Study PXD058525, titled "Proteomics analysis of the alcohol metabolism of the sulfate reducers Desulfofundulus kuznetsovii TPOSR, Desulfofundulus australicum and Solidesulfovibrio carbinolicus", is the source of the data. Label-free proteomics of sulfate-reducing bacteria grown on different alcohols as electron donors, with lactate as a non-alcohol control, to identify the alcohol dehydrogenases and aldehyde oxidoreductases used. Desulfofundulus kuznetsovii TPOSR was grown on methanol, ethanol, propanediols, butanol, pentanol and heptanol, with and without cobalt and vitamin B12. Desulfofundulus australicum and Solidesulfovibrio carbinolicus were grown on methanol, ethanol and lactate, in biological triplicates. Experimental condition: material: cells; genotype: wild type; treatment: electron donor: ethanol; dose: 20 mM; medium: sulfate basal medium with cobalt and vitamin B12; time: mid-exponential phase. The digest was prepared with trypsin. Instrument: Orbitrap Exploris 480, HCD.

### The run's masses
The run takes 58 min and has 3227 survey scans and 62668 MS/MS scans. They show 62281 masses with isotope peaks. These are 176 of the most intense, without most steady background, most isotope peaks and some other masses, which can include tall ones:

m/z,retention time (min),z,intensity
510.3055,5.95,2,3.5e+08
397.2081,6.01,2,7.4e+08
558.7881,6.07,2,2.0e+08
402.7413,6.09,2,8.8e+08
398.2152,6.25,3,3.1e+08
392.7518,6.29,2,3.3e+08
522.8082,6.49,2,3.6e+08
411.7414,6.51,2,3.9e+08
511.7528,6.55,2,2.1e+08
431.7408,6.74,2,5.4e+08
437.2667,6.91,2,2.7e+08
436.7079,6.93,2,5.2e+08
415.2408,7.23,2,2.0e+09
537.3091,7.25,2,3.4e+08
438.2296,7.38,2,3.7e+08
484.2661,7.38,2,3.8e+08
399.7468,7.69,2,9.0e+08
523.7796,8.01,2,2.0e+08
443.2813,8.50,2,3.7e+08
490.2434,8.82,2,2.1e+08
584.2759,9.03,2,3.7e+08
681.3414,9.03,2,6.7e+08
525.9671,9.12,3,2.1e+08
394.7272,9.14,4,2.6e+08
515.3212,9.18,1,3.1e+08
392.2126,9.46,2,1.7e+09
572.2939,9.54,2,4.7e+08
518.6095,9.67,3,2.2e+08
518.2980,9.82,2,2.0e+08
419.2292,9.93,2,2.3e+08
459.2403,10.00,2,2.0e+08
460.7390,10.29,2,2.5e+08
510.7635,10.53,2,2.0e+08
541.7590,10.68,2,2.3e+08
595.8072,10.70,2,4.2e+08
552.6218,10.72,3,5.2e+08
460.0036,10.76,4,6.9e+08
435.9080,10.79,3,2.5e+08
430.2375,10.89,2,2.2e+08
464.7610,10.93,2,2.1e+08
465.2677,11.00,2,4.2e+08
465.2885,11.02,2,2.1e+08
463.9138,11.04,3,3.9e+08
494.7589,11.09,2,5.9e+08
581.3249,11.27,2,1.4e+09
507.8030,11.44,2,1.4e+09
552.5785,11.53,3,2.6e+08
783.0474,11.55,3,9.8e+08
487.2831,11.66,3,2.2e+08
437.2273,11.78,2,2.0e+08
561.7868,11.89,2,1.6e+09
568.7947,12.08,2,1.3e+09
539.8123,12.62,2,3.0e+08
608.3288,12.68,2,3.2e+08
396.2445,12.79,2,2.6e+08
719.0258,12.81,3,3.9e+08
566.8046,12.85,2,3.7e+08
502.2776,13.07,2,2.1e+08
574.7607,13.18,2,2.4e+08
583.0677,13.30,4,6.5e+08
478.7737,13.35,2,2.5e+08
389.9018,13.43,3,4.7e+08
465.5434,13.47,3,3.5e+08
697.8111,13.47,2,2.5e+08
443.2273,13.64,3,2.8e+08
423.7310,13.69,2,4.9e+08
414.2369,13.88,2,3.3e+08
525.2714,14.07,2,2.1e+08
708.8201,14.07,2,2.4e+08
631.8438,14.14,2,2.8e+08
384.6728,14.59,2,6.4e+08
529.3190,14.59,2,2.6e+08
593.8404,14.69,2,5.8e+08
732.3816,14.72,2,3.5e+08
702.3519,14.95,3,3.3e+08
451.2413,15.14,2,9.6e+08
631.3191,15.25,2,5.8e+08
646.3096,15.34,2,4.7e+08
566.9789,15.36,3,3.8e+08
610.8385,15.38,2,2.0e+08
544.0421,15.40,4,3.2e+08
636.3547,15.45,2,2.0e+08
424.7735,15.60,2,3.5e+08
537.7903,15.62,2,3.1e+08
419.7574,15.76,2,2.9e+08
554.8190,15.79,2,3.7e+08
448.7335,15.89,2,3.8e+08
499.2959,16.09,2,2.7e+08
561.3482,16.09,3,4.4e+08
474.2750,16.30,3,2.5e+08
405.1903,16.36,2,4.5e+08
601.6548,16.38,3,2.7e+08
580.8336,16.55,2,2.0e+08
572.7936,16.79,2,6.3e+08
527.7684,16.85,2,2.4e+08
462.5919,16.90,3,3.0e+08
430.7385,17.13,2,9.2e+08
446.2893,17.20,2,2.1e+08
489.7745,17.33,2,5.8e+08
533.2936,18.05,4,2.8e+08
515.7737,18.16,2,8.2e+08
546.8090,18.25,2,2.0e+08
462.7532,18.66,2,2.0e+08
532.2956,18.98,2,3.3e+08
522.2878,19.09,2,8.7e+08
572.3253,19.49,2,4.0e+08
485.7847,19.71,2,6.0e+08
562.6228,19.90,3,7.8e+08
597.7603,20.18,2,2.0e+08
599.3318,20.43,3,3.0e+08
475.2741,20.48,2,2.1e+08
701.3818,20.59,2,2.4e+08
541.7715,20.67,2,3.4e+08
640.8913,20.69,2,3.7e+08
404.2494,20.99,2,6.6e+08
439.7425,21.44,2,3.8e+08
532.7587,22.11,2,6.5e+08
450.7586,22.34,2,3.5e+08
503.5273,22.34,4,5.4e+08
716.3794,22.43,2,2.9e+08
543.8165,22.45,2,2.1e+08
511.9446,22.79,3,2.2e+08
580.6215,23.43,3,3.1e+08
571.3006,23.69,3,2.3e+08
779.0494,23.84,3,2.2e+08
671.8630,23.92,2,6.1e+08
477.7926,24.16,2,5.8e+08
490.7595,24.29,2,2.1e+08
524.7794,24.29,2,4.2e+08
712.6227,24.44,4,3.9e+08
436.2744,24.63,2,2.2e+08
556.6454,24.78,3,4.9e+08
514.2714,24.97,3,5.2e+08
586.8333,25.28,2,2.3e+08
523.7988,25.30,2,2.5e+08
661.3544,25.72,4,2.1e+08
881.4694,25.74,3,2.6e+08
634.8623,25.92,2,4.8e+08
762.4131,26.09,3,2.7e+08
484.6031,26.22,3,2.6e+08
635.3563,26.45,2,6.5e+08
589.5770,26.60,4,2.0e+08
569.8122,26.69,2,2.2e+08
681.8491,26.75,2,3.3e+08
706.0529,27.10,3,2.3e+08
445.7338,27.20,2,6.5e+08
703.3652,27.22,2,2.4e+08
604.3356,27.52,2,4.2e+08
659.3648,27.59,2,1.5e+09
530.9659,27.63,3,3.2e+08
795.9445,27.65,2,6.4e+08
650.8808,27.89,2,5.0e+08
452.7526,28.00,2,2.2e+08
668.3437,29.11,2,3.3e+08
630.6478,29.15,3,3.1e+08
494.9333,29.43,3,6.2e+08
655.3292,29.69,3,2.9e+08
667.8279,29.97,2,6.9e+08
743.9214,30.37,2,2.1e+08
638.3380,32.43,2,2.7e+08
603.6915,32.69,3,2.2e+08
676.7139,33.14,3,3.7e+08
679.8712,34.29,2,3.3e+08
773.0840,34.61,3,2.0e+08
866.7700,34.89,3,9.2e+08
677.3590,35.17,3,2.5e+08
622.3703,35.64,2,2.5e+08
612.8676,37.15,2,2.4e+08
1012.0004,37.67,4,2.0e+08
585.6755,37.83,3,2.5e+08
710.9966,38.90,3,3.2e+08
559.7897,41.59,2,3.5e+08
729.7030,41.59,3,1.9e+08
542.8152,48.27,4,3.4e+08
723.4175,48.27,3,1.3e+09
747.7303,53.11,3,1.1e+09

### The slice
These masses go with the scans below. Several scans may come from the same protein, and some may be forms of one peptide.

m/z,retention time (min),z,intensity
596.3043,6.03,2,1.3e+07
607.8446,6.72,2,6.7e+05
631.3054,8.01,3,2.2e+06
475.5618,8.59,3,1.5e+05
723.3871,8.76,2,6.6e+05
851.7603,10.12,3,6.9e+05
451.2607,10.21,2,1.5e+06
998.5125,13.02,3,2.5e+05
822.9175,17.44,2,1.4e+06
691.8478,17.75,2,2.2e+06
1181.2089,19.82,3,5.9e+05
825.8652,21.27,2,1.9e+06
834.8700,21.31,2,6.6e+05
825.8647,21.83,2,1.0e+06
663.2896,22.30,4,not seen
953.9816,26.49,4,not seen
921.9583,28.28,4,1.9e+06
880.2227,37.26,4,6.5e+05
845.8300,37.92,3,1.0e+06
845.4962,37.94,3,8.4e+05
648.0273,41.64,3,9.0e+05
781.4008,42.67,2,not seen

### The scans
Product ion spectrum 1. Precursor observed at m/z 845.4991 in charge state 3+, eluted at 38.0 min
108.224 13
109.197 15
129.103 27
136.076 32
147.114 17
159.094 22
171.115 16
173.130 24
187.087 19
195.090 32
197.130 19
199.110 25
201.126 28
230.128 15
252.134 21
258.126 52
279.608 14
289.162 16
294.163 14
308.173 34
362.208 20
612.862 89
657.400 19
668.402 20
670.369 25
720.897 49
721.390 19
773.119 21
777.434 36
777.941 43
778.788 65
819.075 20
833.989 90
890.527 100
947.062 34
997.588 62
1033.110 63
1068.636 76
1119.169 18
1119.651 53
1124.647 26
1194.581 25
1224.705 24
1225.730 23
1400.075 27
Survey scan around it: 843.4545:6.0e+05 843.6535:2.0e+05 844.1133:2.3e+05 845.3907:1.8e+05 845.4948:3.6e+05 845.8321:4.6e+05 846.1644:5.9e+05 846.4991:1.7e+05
Peak labels:
  147.114 y1
  362.208 y3
  657.400 y6
  1224.705 y11
  612.862 y11²⁺
  670.369 y12²⁺
  720.897 y13²⁺
  777.434 y14²⁺
  833.989 y15²⁺
  890.527 y16²⁺
  947.062 y17²⁺
  997.588 y18²⁺
  1033.110 y19²⁺
  1068.636 y20²⁺
  1119.169 y21²⁺
  778.788 y22³⁺
  201.126 b2
  129.103 y1-H2O
  173.130 a2
  171.115 internal PT-CO
  197.130 internal PV
  199.110 internal PT
  777.941 y14²⁺ M+1
Best hit: LSPTAATILLITDPNSRIPVVSQK
P(correct): 99%
Protein: Cell shape-determining protein MreC (mreC, A0A4P6I4V6, Solidesulfovibrio carbinolicus)

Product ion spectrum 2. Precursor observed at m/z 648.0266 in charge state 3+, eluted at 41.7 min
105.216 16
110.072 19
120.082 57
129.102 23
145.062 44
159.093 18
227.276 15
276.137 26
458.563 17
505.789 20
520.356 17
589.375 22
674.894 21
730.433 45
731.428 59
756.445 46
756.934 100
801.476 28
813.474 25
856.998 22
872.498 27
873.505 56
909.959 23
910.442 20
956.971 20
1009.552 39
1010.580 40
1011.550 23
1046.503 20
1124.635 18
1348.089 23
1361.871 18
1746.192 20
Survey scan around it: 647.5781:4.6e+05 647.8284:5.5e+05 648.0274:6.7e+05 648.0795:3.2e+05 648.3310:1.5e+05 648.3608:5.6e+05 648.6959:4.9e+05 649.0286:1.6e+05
Peak labels:
  730.433 y6
  801.476 y7
  872.498 y8
  1009.552 y9
  145.062 b2
  110.072 imm H
  120.082 imm F
Best hit: SGSSLFQLIHAAPLFTPR
P(correct): 90%
Protein: Cell shape-determining protein MreC (mreC, A0A4P6I4V6, Solidesulfovibrio carbinolicus)

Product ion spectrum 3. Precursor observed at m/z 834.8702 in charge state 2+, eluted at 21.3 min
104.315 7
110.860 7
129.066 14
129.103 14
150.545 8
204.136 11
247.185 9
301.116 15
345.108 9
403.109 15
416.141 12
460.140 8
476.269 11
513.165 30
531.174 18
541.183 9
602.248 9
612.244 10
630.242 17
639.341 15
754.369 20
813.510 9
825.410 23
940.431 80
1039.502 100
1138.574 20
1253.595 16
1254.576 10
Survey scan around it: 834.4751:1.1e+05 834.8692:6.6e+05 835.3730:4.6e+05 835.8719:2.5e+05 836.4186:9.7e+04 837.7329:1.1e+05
Peak labels:
  476.269 y4
  639.341 y5
  754.369 y6
  825.410 y7
  940.431 y8
  1039.502 y9
  1138.574 y10
  1253.595 y11
  129.066 b2
  301.116 b4
  416.141 b5
  531.174 b6
  630.242 b7
  129.103 y1-H2O
  513.165 b6-H2O
  602.248 a7
  345.108 internal GGDD
  403.109 internal GDDD
Best hit: AGGDDDVVDADYTEVK
P(correct): 99%
Protein: Chaperone protein DnaK (dnaK, A0A4P6HJ80, Solidesulfovibrio carbinolicus)

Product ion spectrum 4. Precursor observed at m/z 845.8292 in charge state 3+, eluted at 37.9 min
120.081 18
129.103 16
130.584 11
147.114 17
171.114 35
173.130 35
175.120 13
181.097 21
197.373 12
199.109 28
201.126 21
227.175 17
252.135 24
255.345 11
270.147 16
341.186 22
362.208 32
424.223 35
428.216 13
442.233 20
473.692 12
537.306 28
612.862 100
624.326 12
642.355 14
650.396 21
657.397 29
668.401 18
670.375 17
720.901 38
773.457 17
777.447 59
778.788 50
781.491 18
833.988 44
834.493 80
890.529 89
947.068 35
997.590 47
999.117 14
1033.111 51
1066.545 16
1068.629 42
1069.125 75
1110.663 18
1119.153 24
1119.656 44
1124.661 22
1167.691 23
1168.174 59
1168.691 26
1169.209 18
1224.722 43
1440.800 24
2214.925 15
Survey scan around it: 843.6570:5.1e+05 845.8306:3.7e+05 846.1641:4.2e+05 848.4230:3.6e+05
Peak labels:
  147.114 y1
  362.208 y3
  657.397 y6
  1224.722 y11
  612.862 y11²⁺
  670.375 y12²⁺
  1440.800 y13
  720.901 y13²⁺
  777.447 y14²⁺
  833.988 y15²⁺
  890.529 y16²⁺
  947.068 y17²⁺
  997.590 y18²⁺
  1033.111 y19²⁺
  1068.629 y20²⁺
  1119.153 y21²⁺
  1167.691 y22²⁺
  778.788 y22³⁺
  201.126 b2
  642.355 b7
  129.103 y1-H2O
  1110.663 y21-NH3²⁺
  173.130 a2
  171.114 internal PT-CO
  181.097 internal PT-H2O
  199.109 internal PT
  227.175 internal IL
  252.135 internal PTA-H2O
  270.147 internal PTA
  341.186 internal PTAA
  442.233 internal PTAAT
  834.493 y15²⁺ M+1
  1069.125 y20²⁺ M+1
  1119.656 y21²⁺ M+1
Best hit: LSPTAATILLITDPNSRIPVVSQK at M+1
P(correct): 99%
Protein: Cell shape-determining protein MreC (mreC, A0A4P6I4V6, Solidesulfovibrio carbinolicus)

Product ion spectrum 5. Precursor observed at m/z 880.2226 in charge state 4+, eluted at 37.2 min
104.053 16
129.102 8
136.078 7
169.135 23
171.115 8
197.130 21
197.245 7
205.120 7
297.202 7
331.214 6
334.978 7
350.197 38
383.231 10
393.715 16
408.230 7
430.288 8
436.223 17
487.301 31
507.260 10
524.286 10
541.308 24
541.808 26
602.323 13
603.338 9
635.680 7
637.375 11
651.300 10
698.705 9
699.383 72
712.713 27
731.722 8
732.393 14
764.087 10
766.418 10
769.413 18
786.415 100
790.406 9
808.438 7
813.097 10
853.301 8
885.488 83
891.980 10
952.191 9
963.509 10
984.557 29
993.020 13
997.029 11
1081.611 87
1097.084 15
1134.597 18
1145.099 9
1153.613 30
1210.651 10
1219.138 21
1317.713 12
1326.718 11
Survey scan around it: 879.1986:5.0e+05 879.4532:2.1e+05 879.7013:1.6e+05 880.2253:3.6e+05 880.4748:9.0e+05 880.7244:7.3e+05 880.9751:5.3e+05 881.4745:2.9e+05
Peak labels:
  331.214 y3
  430.288 y4
  487.301 y5
  602.323 y6
  699.383 y7
  350.197 y7²⁺
  786.415 y8
  393.715 y8²⁺
  885.488 y9
  984.557 y10
  1081.611 y11
  541.308 y11²⁺
  1326.718 y13
  171.115 b2
  524.286 b6
  637.375 b7
  766.418 b8
  1153.613 b23²⁺
  769.413 b23³⁺
  1219.138 b24²⁺
  813.097 b24³⁺
  1317.713 y26-NH3²⁺
  436.223 b5-NH3
  507.260 b6-NH3
  1145.099 b23-NH3²⁺
  169.135 internal PV-CO
  197.130 internal PV
  383.231 internal PVVS
  104.053 imm M
  541.808 y11²⁺ M+1
Best hit: LGPNAALETFLIDKGSAHGVTVNMPVVSPDGVVGR
P(correct): 90%
Protein: Cell shape-determining protein MreC (mreC, A0A4P6I4V6, Solidesulfovibrio carbinolicus)

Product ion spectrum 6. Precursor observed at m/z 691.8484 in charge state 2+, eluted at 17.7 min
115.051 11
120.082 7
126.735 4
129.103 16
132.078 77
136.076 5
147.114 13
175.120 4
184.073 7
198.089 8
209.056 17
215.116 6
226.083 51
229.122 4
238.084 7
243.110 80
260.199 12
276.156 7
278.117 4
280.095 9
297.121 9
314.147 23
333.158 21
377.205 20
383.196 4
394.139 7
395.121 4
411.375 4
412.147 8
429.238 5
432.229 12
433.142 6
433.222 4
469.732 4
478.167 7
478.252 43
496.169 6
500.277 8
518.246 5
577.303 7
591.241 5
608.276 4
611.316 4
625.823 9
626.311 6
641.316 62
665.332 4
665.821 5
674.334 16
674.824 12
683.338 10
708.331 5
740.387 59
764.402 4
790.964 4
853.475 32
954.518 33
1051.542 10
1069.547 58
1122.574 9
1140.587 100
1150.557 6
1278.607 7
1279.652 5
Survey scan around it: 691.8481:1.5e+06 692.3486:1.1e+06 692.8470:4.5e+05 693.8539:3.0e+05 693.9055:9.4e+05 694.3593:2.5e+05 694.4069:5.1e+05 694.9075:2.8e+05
Peak labels:
  147.114 y1
  276.156 y2
  377.205 y3
  478.252 y4
  641.316 y5
  740.387 y6
  853.475 y7
  954.518 y8
  1069.547 y9
  1140.587 y10
  243.110 b2
  314.147 b3
  129.103 y1-H2O
  1051.542 y9-H2O
  1122.574 y10-H2O
  625.823 y11-H2O²⁺
  626.311 y11-NH3²⁺
  226.083 b2-NH3
  297.121 b3-NH3
  412.147 b4-NH3
  215.116 a2
  683.338 precursor-NH3²⁺
  429.238 internal DTLV
  136.076 imm Y
Best hit: NQADTLVYTTEK
P(correct): 99%
Protein: Chaperone protein DnaK (dnaK, A0A4P6HJ80, Solidesulfovibrio carbinolicus)

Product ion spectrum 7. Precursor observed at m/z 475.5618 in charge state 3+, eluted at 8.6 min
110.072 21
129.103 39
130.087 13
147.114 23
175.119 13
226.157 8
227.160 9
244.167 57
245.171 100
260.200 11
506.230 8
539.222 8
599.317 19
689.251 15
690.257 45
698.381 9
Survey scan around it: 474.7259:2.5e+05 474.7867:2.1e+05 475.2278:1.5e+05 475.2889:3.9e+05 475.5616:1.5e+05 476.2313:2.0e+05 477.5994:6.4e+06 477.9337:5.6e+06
Peak labels: no assignments
Best hit: unassigned

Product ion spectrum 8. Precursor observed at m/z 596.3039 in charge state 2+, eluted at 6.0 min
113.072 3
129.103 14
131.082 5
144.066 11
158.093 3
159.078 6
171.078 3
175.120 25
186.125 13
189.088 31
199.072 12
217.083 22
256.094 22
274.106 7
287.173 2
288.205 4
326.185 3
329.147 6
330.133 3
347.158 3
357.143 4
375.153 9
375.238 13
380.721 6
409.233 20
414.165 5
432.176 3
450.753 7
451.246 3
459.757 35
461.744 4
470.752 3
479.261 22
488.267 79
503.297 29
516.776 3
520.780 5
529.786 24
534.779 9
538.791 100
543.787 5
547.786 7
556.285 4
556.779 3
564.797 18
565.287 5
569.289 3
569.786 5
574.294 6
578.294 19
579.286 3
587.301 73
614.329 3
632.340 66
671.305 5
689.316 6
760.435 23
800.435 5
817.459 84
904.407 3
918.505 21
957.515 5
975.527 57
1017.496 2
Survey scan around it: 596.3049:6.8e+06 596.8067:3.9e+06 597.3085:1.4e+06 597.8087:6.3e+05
Peak labels:
  175.120 y1
  288.205 y2
  375.238 y3
  503.297 y4
  632.340 y5
  760.435 y6
  380.721 y6²⁺
  817.459 y7
  409.233 y7²⁺
  918.505 y8
  459.757 y8²⁺
  975.527 y9
  488.267 y9²⁺
  538.791 y10²⁺
  217.083 b2
  274.106 b3
  375.153 b4
  432.176 b5
  689.316 b7
  904.407 b9
  1017.496 b10
  158.093 y1-NH3
  614.329 y5-H2O
  800.435 y7-NH3
  450.753 y8-H2O²⁺
  451.246 y8-NH3²⁺
  957.515 y9-H2O
  479.261 y9-H2O²⁺
  529.786 y10-H2O²⁺
  199.072 b2-H2O
  256.094 b3-H2O
  357.143 b4-H2O
  414.165 b5-H2O
  671.305 b7-H2O
  189.088 a2
  347.158 a4
  587.301 precursor-H2O²⁺
  131.082 internal TG-CO
  159.078 internal TG
  186.125 internal GK
  287.173 internal TGK
Best hit: DTGTGKEQSIR
P(correct): 99%
Protein: Chaperone protein DnaK (dnaK, A0A4P6HJ80, Solidesulfovibrio carbinolicus)

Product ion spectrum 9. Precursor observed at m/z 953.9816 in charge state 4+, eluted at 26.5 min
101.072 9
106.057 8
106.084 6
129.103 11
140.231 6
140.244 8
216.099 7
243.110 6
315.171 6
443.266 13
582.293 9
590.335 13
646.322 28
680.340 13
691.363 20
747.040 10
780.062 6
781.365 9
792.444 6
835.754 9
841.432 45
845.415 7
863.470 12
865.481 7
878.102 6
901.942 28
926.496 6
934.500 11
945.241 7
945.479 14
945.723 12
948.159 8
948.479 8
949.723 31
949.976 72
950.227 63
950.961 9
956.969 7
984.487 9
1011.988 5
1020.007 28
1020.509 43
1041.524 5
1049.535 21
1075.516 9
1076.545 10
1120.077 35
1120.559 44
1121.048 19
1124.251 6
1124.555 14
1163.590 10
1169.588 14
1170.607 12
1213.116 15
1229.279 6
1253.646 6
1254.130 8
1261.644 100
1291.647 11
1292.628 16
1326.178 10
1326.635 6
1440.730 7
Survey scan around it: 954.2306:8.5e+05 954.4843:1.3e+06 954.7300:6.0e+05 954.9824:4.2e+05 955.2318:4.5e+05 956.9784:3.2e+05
Peak labels:
  691.363 y6
  781.365 y14²⁺
  901.942 y16²⁺
  1020.007 y18²⁺
  680.340 y18³⁺
  1076.545 y19²⁺
  1120.077 y20²⁺
  747.040 y20³⁺
  1213.116 y22²⁺
  1261.644 y23²⁺
  841.432 y23³⁺
  443.266 b4
  590.335 b5
  863.470 b8
  934.500 b9
  1049.535 b10
  582.293 b11²⁺
  1291.647 b12
  646.322 b12²⁺
  1041.524 b29³⁺
  949.723 precursor-NH3⁴⁺
  216.099 internal SQ
  243.110 internal NQ
  315.171 internal SQV
  101.072 imm Q
  949.976 precursor-NH3⁴⁺ M+1
  950.227 precursor-NH3⁴⁺ M+2
  1020.509 y18²⁺ M+1
Best hit: KSQVFTTAADNQPSVSIHVLQGERPMANDNMTLGR
P(correct): 90%
Protein: Chaperone protein DnaK (dnaK, A0A4P6HJ80, Solidesulfovibrio carbinolicus)

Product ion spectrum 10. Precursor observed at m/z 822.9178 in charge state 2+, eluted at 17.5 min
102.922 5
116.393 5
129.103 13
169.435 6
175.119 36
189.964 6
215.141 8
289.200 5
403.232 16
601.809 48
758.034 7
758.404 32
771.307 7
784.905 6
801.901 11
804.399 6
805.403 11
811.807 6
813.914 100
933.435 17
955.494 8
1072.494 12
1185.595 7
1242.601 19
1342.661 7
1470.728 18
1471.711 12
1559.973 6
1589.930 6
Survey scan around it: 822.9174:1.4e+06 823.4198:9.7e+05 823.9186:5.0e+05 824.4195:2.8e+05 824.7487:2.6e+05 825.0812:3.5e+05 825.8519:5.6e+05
Peak labels:
  175.119 y1
  403.232 y3
  804.399 y7
  933.435 y8
  601.809 y10²⁺
  758.404 y13²⁺
  955.494 b8
  1242.601 b11
  1470.728 b13
  1072.494 y9-NH3
  1185.595 y10-NH3
  215.141 a2
  813.914 precursor-H2O²⁺
Best hit: ELAELRENASEVER
P(correct): 98%
Protein: Cell shape-determining protein MreC (mreC, A0A4P6I4V6, Solidesulfovibrio carbinolicus)

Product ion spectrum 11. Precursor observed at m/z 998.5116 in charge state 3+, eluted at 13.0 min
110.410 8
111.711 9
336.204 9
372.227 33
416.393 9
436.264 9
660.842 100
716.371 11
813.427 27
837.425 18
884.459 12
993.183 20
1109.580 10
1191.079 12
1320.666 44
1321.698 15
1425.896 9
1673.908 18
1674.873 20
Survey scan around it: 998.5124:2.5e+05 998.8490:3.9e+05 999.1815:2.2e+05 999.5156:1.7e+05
Peak labels:
  372.227 y4
  813.427 y10
  884.459 y11
  1109.580 y13
  1320.666 y16
  660.842 y16²⁺
  716.371 b12²⁺
  837.425 b15²⁺
Best hit: LAEKLYQQKAEEGGQPGGPQAGAAGGQPGAK
P(correct): 60%
Protein: Chaperone protein DnaK (dnaK, A0A4P6HJ80, Solidesulfovibrio carbinolicus), if the peptide is right

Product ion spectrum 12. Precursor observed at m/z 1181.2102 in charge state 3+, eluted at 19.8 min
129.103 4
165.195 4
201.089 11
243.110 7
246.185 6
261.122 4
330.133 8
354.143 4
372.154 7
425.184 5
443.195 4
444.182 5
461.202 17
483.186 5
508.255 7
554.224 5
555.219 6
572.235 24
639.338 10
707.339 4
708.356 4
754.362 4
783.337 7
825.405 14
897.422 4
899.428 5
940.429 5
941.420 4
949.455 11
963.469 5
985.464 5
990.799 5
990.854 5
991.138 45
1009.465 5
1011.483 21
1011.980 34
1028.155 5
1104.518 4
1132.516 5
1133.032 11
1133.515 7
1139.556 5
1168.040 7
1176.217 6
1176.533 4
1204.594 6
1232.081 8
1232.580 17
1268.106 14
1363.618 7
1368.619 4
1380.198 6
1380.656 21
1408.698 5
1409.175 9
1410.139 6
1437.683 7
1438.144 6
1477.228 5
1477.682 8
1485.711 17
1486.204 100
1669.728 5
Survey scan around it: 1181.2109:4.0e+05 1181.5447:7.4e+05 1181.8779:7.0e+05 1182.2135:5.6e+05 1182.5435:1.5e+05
Compared with scan 3, the neutral mass is about 1872.88 Da heavier. Recurring here: that scan's y5, y6, y7 and y8.
Peak labels:
  246.185 y2
  639.338 y5
  754.362 y6
  825.405 y7
  940.429 y8
  1368.619 y12
  1011.483 y20²⁺
  1132.516 y23²⁺
  1168.040 y24²⁺
  1232.081 y26²⁺
  1485.711 y32²⁺
  201.089 b2
  330.133 b3
  444.182 b5
  572.235 b6
  783.337 b9
  129.103 y1-H2O
  554.224 b6-H2O
  555.219 b6-NH3
  243.110 internal GGQ
  372.154 internal EGGQ
  508.255 internal PGGPQA
  1011.980 y20²⁺ M+1
  1232.580 y26²⁺ M+1
Best hit: AEEGGQPGGPQAGAAGGQPGAKAGGDDDVVDADYTEVK
P(correct): 90%
Protein: Chaperone protein DnaK (dnaK, A0A4P6HJ80, Solidesulfovibrio carbinolicus)

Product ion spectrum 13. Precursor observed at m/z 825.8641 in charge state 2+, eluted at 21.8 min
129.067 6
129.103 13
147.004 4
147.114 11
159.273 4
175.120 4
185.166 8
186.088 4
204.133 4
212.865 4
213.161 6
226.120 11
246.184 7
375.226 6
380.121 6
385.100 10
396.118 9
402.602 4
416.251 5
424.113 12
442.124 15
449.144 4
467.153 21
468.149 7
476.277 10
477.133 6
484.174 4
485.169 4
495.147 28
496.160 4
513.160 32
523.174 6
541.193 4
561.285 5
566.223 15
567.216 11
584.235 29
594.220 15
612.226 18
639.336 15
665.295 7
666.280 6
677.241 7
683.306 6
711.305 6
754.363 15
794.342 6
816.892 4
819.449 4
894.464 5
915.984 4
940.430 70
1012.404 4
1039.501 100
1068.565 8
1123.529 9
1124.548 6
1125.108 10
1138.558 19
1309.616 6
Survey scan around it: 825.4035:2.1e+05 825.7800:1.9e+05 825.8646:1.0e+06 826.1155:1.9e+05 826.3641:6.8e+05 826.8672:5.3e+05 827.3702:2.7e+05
Peak labels:
  147.114 y1
  246.184 y2
  375.226 y3
  476.277 y4
  639.336 y5
  754.363 y6
  940.430 y8
  1039.501 y9
  1138.558 y10
  129.067 b2
  186.088 b3
  513.160 b6
  612.226 b7
  711.305 b8
  1012.404 b11
  129.103 y1-H2O
  561.285 y10-NH3²⁺
  380.121 b5-H2O
  495.147 b6-H2O
  594.220 b7-H2O
  485.169 a6
  584.235 a7
  683.306 a8
  385.100 internal GD[Dehydrated]DD
Best hit: AGGD[Dehydrated]DDVVDADYTEVK
P(correct): 45%
Competing matches: AGGDD[Dehydrated]DVVDADYTEVK (40%); AGGDDD[Dehydrated]VVDADYTEVK (10%)
Protein: Chaperone protein DnaK (dnaK, A0A4P6HJ80, Solidesulfovibrio carbinolicus)

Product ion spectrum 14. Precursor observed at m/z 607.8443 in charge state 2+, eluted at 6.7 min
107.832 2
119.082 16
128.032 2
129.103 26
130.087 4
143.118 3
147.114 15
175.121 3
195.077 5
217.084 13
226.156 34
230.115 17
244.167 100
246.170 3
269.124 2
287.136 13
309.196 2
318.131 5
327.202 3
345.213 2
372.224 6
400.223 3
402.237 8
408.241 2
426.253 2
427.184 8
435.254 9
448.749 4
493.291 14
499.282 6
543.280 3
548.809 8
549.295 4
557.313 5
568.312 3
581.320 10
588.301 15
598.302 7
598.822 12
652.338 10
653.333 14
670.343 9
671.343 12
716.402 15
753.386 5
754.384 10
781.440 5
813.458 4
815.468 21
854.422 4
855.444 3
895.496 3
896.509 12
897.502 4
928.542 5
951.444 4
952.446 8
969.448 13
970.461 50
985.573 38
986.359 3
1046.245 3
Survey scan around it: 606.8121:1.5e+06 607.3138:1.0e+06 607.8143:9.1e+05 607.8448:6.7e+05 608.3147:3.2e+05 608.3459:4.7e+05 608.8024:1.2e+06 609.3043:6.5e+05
Peak labels:
  147.114 y1
  345.213 y3
  402.237 y4
  588.301 y6
  716.402 y7
  815.468 y8
  408.241 y8²⁺
  928.542 y9
  985.573 y10
  493.291 y10²⁺
  557.313 y11²⁺
  230.115 b2
  287.136 b3
  400.223 b4
  499.282 b5
  813.458 b8
  129.103 y1-H2O
  130.087 y1-NH3
  327.202 y3-H2O
  548.809 y11-NH3²⁺
  269.124 b3-H2O
  372.224 a4
Best hit: TQGIVKGEGPTK
P(correct): 98%
Protein: Cell shape-determining protein MreC (mreC, A0A4P6I4V6, Solidesulfovibrio carbinolicus)
Probably mixed in: TDTPKPVDDPK (2+, m/z 606.81): b2 217.084, y2 244.167, b3 318.131, b5 543.280, y6 670.343, y8 895.496

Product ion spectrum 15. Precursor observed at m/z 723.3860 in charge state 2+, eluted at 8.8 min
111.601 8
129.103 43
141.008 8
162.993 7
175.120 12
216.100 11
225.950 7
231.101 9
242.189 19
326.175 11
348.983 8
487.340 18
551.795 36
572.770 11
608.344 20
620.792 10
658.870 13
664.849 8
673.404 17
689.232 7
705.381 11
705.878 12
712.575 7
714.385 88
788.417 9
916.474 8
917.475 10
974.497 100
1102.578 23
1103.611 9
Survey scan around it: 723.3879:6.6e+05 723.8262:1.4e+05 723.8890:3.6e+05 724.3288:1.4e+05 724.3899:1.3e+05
Peak labels:
  175.120 y1
  487.340 y4
  673.404 y6
  788.417 y7
  917.475 y8
  974.497 y9
  1102.578 y10
  551.795 y10²⁺
  608.344 y11²⁺
  658.870 y12²⁺
  231.101 b2
  326.175 b3-H2O
  714.385 precursor-H2O²⁺
  242.189 internal LK
Best hit: ETLKGEDADAIKR
P(correct): 99%
Protein: Chaperone protein DnaK (dnaK, A0A4P6HJ80, Solidesulfovibrio carbinolicus)

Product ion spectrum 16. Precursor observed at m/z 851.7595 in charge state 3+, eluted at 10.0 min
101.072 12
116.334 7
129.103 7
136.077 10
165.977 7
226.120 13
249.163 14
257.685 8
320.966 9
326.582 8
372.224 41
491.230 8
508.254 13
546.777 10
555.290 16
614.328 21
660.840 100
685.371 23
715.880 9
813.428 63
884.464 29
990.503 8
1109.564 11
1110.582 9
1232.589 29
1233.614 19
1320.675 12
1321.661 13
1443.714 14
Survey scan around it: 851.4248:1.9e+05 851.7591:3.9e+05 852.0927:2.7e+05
Peak labels:
  372.224 y4
  614.328 y7
  685.371 y8
  813.428 y10
  884.464 y11
  1109.564 y13
  555.290 y13²⁺
  1320.675 y16
  660.840 y16²⁺
  990.503 b8
  1232.589 b11
  1443.714 b14
  129.103 y1-H2O
  546.777 y13-NH3²⁺
  249.163 a2
  226.120 internal QP
  508.254 internal PGGPQA
  101.072 imm Q
  136.077 imm Y
Best hit: LYQQKAEEGGQPGGPQAGAAGGQPGAK at M+1
P(correct): 90%
Protein: Chaperone protein DnaK (dnaK, A0A4P6HJ80, Solidesulfovibrio carbinolicus)

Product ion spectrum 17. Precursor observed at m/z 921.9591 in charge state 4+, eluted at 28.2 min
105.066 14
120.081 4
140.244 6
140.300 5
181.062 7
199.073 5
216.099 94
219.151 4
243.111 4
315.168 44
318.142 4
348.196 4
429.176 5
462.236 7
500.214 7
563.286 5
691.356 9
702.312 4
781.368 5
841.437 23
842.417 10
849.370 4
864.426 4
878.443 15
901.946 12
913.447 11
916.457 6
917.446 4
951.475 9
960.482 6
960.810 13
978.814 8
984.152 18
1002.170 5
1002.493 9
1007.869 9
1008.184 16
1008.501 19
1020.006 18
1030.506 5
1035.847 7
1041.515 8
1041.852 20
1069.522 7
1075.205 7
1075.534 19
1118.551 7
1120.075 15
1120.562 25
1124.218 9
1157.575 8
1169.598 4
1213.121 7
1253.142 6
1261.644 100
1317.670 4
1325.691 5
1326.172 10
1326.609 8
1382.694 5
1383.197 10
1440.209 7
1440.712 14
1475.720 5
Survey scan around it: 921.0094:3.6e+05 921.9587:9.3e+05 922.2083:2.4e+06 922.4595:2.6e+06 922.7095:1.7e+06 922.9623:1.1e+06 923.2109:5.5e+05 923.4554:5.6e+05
Relative to scan 9, the neutral mass is about 128.09 Da lighter. The peaks in common include that scan's y6, y14²⁺, y16²⁺, y18²⁺, y22²⁺, y23²⁺ and y23³⁺. Shifted by that mass: scan 9's b4 to 315.168 (b3 here), b5 to 462.236 (b4 here).
Peak labels:
  691.356 y6
  781.368 y14²⁺
  901.946 y16²⁺
  951.475 y17²⁺
  1020.006 y18²⁺
  1169.598 y21²⁺
  1213.121 y22²⁺
  1261.644 y23²⁺
  841.437 y23³⁺
  1382.694 y25²⁺
  1475.720 y27²⁺
  984.152 y27³⁺
  1041.515 y29³⁺
  1075.205 y30³⁺
  1124.218 y31³⁺
  216.099 b2
  315.168 b3
  462.236 b4
  563.286 b5
  1383.197 b26²⁺
  1440.209 b27²⁺
  960.482 b27³⁺
  199.073 b2-NH3
  917.446 precursor-H2O⁴⁺
  243.111 internal NQ
  348.196 internal VFT
  429.176 internal ADNQ
  120.081 imm F
  960.810 b27³⁺ M+1
  1041.852 y29³⁺ M+1
  1075.534 y30³⁺ M+1
  1440.712 b27²⁺ M+1
Best hit: SQVFTTAADNQPSVSIHVLQGERPMANDNMTLGR
P(correct): 99%
Protein: Chaperone protein DnaK (dnaK, A0A4P6HJ80, Solidesulfovibrio carbinolicus)

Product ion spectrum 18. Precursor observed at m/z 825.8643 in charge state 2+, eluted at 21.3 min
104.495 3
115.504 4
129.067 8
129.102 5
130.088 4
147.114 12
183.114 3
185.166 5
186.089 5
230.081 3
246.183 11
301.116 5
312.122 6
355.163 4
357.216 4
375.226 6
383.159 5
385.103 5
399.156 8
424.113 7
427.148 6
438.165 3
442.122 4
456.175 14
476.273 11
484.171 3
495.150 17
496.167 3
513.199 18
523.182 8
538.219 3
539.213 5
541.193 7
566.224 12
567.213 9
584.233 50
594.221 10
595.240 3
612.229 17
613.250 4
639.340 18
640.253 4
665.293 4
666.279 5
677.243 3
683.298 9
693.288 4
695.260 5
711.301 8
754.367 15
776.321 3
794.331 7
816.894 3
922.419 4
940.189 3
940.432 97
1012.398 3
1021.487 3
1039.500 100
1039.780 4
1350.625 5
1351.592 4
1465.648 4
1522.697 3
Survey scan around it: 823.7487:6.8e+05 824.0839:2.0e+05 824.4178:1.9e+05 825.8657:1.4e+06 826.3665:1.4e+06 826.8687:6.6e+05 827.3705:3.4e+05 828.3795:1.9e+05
Peak labels:
  147.114 y1
  246.183 y2
  375.226 y3
  476.273 y4
  639.340 y5
  754.367 y6
  940.432 y8
  1039.500 y9
  1350.625 y12
  1465.648 y13
  129.067 b2
  186.089 b3
  301.116 b4
  612.229 b7
  711.301 b8
  1012.398 b11
  129.102 y1-H2O
  130.088 y1-NH3
  357.216 y3-H2O
  922.419 y8-H2O
  1021.487 y9-H2O
  495.150 b6-H2O
  594.221 b7-H2O
  693.288 b8-H2O
  584.233 a7
  230.081 internal GGD
  312.122 internal D[Dehydrated]DV
  385.103 internal GDD[Dehydrated]D
  427.148 internal DD[Dehydrated]DV
Best hit: AGGDD[Dehydrated]DVVDADYTEVK
P(correct): 45%
Competing matches: AGGDDD[Dehydrated]VVDADYTEVK (45%)
Protein: Chaperone protein DnaK (dnaK, A0A4P6HJ80, Solidesulfovibrio carbinolicus)

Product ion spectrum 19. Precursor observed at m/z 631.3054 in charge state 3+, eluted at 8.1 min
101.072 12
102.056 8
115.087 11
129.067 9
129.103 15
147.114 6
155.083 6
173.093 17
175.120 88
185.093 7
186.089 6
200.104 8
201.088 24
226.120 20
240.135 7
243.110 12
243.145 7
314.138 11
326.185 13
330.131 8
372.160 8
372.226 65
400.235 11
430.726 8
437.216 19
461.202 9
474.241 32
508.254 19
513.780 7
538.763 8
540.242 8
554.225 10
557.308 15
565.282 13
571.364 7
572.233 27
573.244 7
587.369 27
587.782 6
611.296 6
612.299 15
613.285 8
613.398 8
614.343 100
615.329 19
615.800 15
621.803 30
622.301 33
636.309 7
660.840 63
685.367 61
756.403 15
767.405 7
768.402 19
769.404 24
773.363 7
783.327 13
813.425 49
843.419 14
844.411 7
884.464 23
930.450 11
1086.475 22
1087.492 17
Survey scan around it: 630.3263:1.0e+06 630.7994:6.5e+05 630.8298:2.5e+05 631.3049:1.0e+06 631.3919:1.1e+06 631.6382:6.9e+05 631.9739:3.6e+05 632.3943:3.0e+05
Relative to scan 12, this peptide measures about 1649.71 Da lighter. Recurring here: scan 12's b2, b3, b6 and b9. Moved by the same mass, divided by the ion's charge: that scan's y32²⁺ to 660.840 (y16²⁺ here).
Peak labels:
  147.114 y1
  372.226 y4
  557.308 y6
  685.367 y8
  756.403 y9
  813.425 y10
  884.464 y11
  660.840 y16²⁺
  201.088 b2
  330.131 b3
  572.233 b6
  783.327 b9
  129.103 y1-H2O
  554.225 b6-H2O
  173.093 a2
  186.089 internal AGG
  200.104 internal AGA
  226.120 internal PGA
  243.110 internal GGQ
  437.216 internal PGGPQ
  508.254 internal PGGPQA
  101.072 imm Q
  102.056 imm E
Best hit: AEEGGQPGGPQAGAAGGQPGAK
P(correct): 99%
Protein: Chaperone protein DnaK (dnaK, A0A4P6HJ80, Solidesulfovibrio carbinolicus)

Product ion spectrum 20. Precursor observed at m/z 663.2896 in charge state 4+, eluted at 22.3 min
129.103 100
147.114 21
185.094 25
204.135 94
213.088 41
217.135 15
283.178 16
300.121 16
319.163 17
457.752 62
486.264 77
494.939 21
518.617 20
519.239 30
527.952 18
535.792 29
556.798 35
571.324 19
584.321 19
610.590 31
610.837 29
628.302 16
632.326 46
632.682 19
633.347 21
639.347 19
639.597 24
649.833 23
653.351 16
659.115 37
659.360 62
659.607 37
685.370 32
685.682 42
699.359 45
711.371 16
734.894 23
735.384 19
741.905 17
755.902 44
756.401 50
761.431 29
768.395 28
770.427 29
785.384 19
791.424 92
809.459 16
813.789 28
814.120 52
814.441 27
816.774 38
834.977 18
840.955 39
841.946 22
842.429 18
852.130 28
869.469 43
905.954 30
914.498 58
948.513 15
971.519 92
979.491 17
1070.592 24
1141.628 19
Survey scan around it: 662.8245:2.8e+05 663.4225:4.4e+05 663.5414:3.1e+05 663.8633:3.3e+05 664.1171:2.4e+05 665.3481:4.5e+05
Peak labels: no assignments
Best hit: unassigned

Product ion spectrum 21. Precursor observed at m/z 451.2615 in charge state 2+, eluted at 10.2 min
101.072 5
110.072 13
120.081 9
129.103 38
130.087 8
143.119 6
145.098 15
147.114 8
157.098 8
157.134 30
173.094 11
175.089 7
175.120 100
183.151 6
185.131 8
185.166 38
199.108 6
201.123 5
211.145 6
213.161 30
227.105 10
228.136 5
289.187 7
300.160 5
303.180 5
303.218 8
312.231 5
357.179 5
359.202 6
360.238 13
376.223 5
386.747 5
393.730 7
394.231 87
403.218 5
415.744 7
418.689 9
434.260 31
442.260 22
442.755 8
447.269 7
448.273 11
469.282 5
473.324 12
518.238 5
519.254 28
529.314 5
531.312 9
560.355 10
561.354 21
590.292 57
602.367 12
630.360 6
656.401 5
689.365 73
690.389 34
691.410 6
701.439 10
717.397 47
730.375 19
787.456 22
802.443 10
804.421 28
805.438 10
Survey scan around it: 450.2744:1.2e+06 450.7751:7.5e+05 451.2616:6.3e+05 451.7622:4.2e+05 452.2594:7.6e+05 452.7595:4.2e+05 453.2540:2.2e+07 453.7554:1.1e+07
Peak labels:
  175.120 y1
  519.254 y5
  590.292 y6
  689.365 y7
  802.443 y8
  213.161 b2
  312.231 b3
  185.166 a2
  442.260 precursor-H2O²⁺
  228.136 internal VAG
Best hit: VLVAGTGER
P(correct): 95%
Protein: Sugar transferase (C3Y92_12970, A0A4P6HQT8, Solidesulfovibrio carbinolicus)

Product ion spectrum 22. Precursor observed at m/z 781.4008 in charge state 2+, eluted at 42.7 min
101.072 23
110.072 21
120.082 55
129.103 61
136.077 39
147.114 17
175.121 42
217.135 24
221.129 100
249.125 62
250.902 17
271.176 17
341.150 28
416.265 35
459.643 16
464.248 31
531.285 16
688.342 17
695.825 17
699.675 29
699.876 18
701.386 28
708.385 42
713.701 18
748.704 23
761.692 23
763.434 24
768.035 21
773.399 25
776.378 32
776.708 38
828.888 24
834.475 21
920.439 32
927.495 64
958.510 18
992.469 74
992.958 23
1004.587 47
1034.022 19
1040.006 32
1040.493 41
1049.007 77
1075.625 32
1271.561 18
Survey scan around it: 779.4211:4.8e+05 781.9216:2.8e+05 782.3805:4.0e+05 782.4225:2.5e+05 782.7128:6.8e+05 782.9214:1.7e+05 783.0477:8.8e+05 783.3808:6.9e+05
Peak labels: no assignments
Best hit: no reliable match

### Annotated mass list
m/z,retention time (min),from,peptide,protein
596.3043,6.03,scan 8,DTGTGKEQSIR,dnaK
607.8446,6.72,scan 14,TQGIVKGEGPTK,mreC
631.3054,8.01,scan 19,AEEGGQPGGPQAGAAGGQPGAK,dnaK
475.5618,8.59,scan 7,unlabelled,-
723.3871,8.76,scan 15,ETLKGEDADAIKR,dnaK
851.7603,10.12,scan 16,LYQQKAEEGGQPGGPQAGAAGGQPGAK at M+1,dnaK
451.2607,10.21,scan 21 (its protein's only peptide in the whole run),VLVAGTGER,Sugar transferase (A0A4P6HQT8) (rests on one peptide)
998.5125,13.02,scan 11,LAEKLYQQKAEEGGQPGGPQAGAAGGQPGAK (uncertain),"dnaK, if the peptide is right"
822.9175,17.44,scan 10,ELAELRENASEVER,mreC
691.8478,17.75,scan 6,NQADTLVYTTEK,dnaK
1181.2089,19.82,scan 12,AEEGGQPGGPQAGAAGGQPGAKAGGDDDVVDADYTEVK,dnaK
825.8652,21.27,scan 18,AGGDD[Dehydrated]DVVDADYTEVK (site uncertain),dnaK
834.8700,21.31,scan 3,AGGDDDVVDADYTEVK,dnaK
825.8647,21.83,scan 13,AGGD[Dehydrated]DDVVDADYTEVK (site uncertain),dnaK
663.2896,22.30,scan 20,unlabelled,-
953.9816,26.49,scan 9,KSQVFTTAADNQPSVSIHVLQGERPMANDNMTLGR,dnaK
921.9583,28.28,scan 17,SQVFTTAADNQPSVSIHVLQGERPMANDNMTLGR,dnaK
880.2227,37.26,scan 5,LGPNAALETFLIDKGSAHGVTVNMPVVSPDGVVGR,mreC
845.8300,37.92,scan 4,LSPTAATILLITDPNSRIPVVSQK at M+1,mreC
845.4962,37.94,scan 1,LSPTAATILLITDPNSRIPVVSQK,mreC
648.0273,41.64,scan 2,SGSSLFQLIHAAPLFTPR,mreC
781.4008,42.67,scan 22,unlabelled,-

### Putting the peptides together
- Scans 1, 2, 4, 5, 10 and 14: 5 peptides of Cell shape-determining protein MreC (mreC, A0A4P6I4V6, Solidesulfovibrio carbinolicus). These scans cover residues 41-54, 79-113, 117-140, 143-154 and 197-214 of its 327 residues.
- Scans 3, 6, 8, 9, 12, 13, 15, 16, 17, 18 and 19: 9 peptides of Chaperone protein DnaK (dnaK, A0A4P6HJ80, Solidesulfovibrio carbinolicus). These scans cover residues 415-449, 483-493, 530-541, 567-579 and 595-637 of its 637 residues. Scan 11 may belong here too.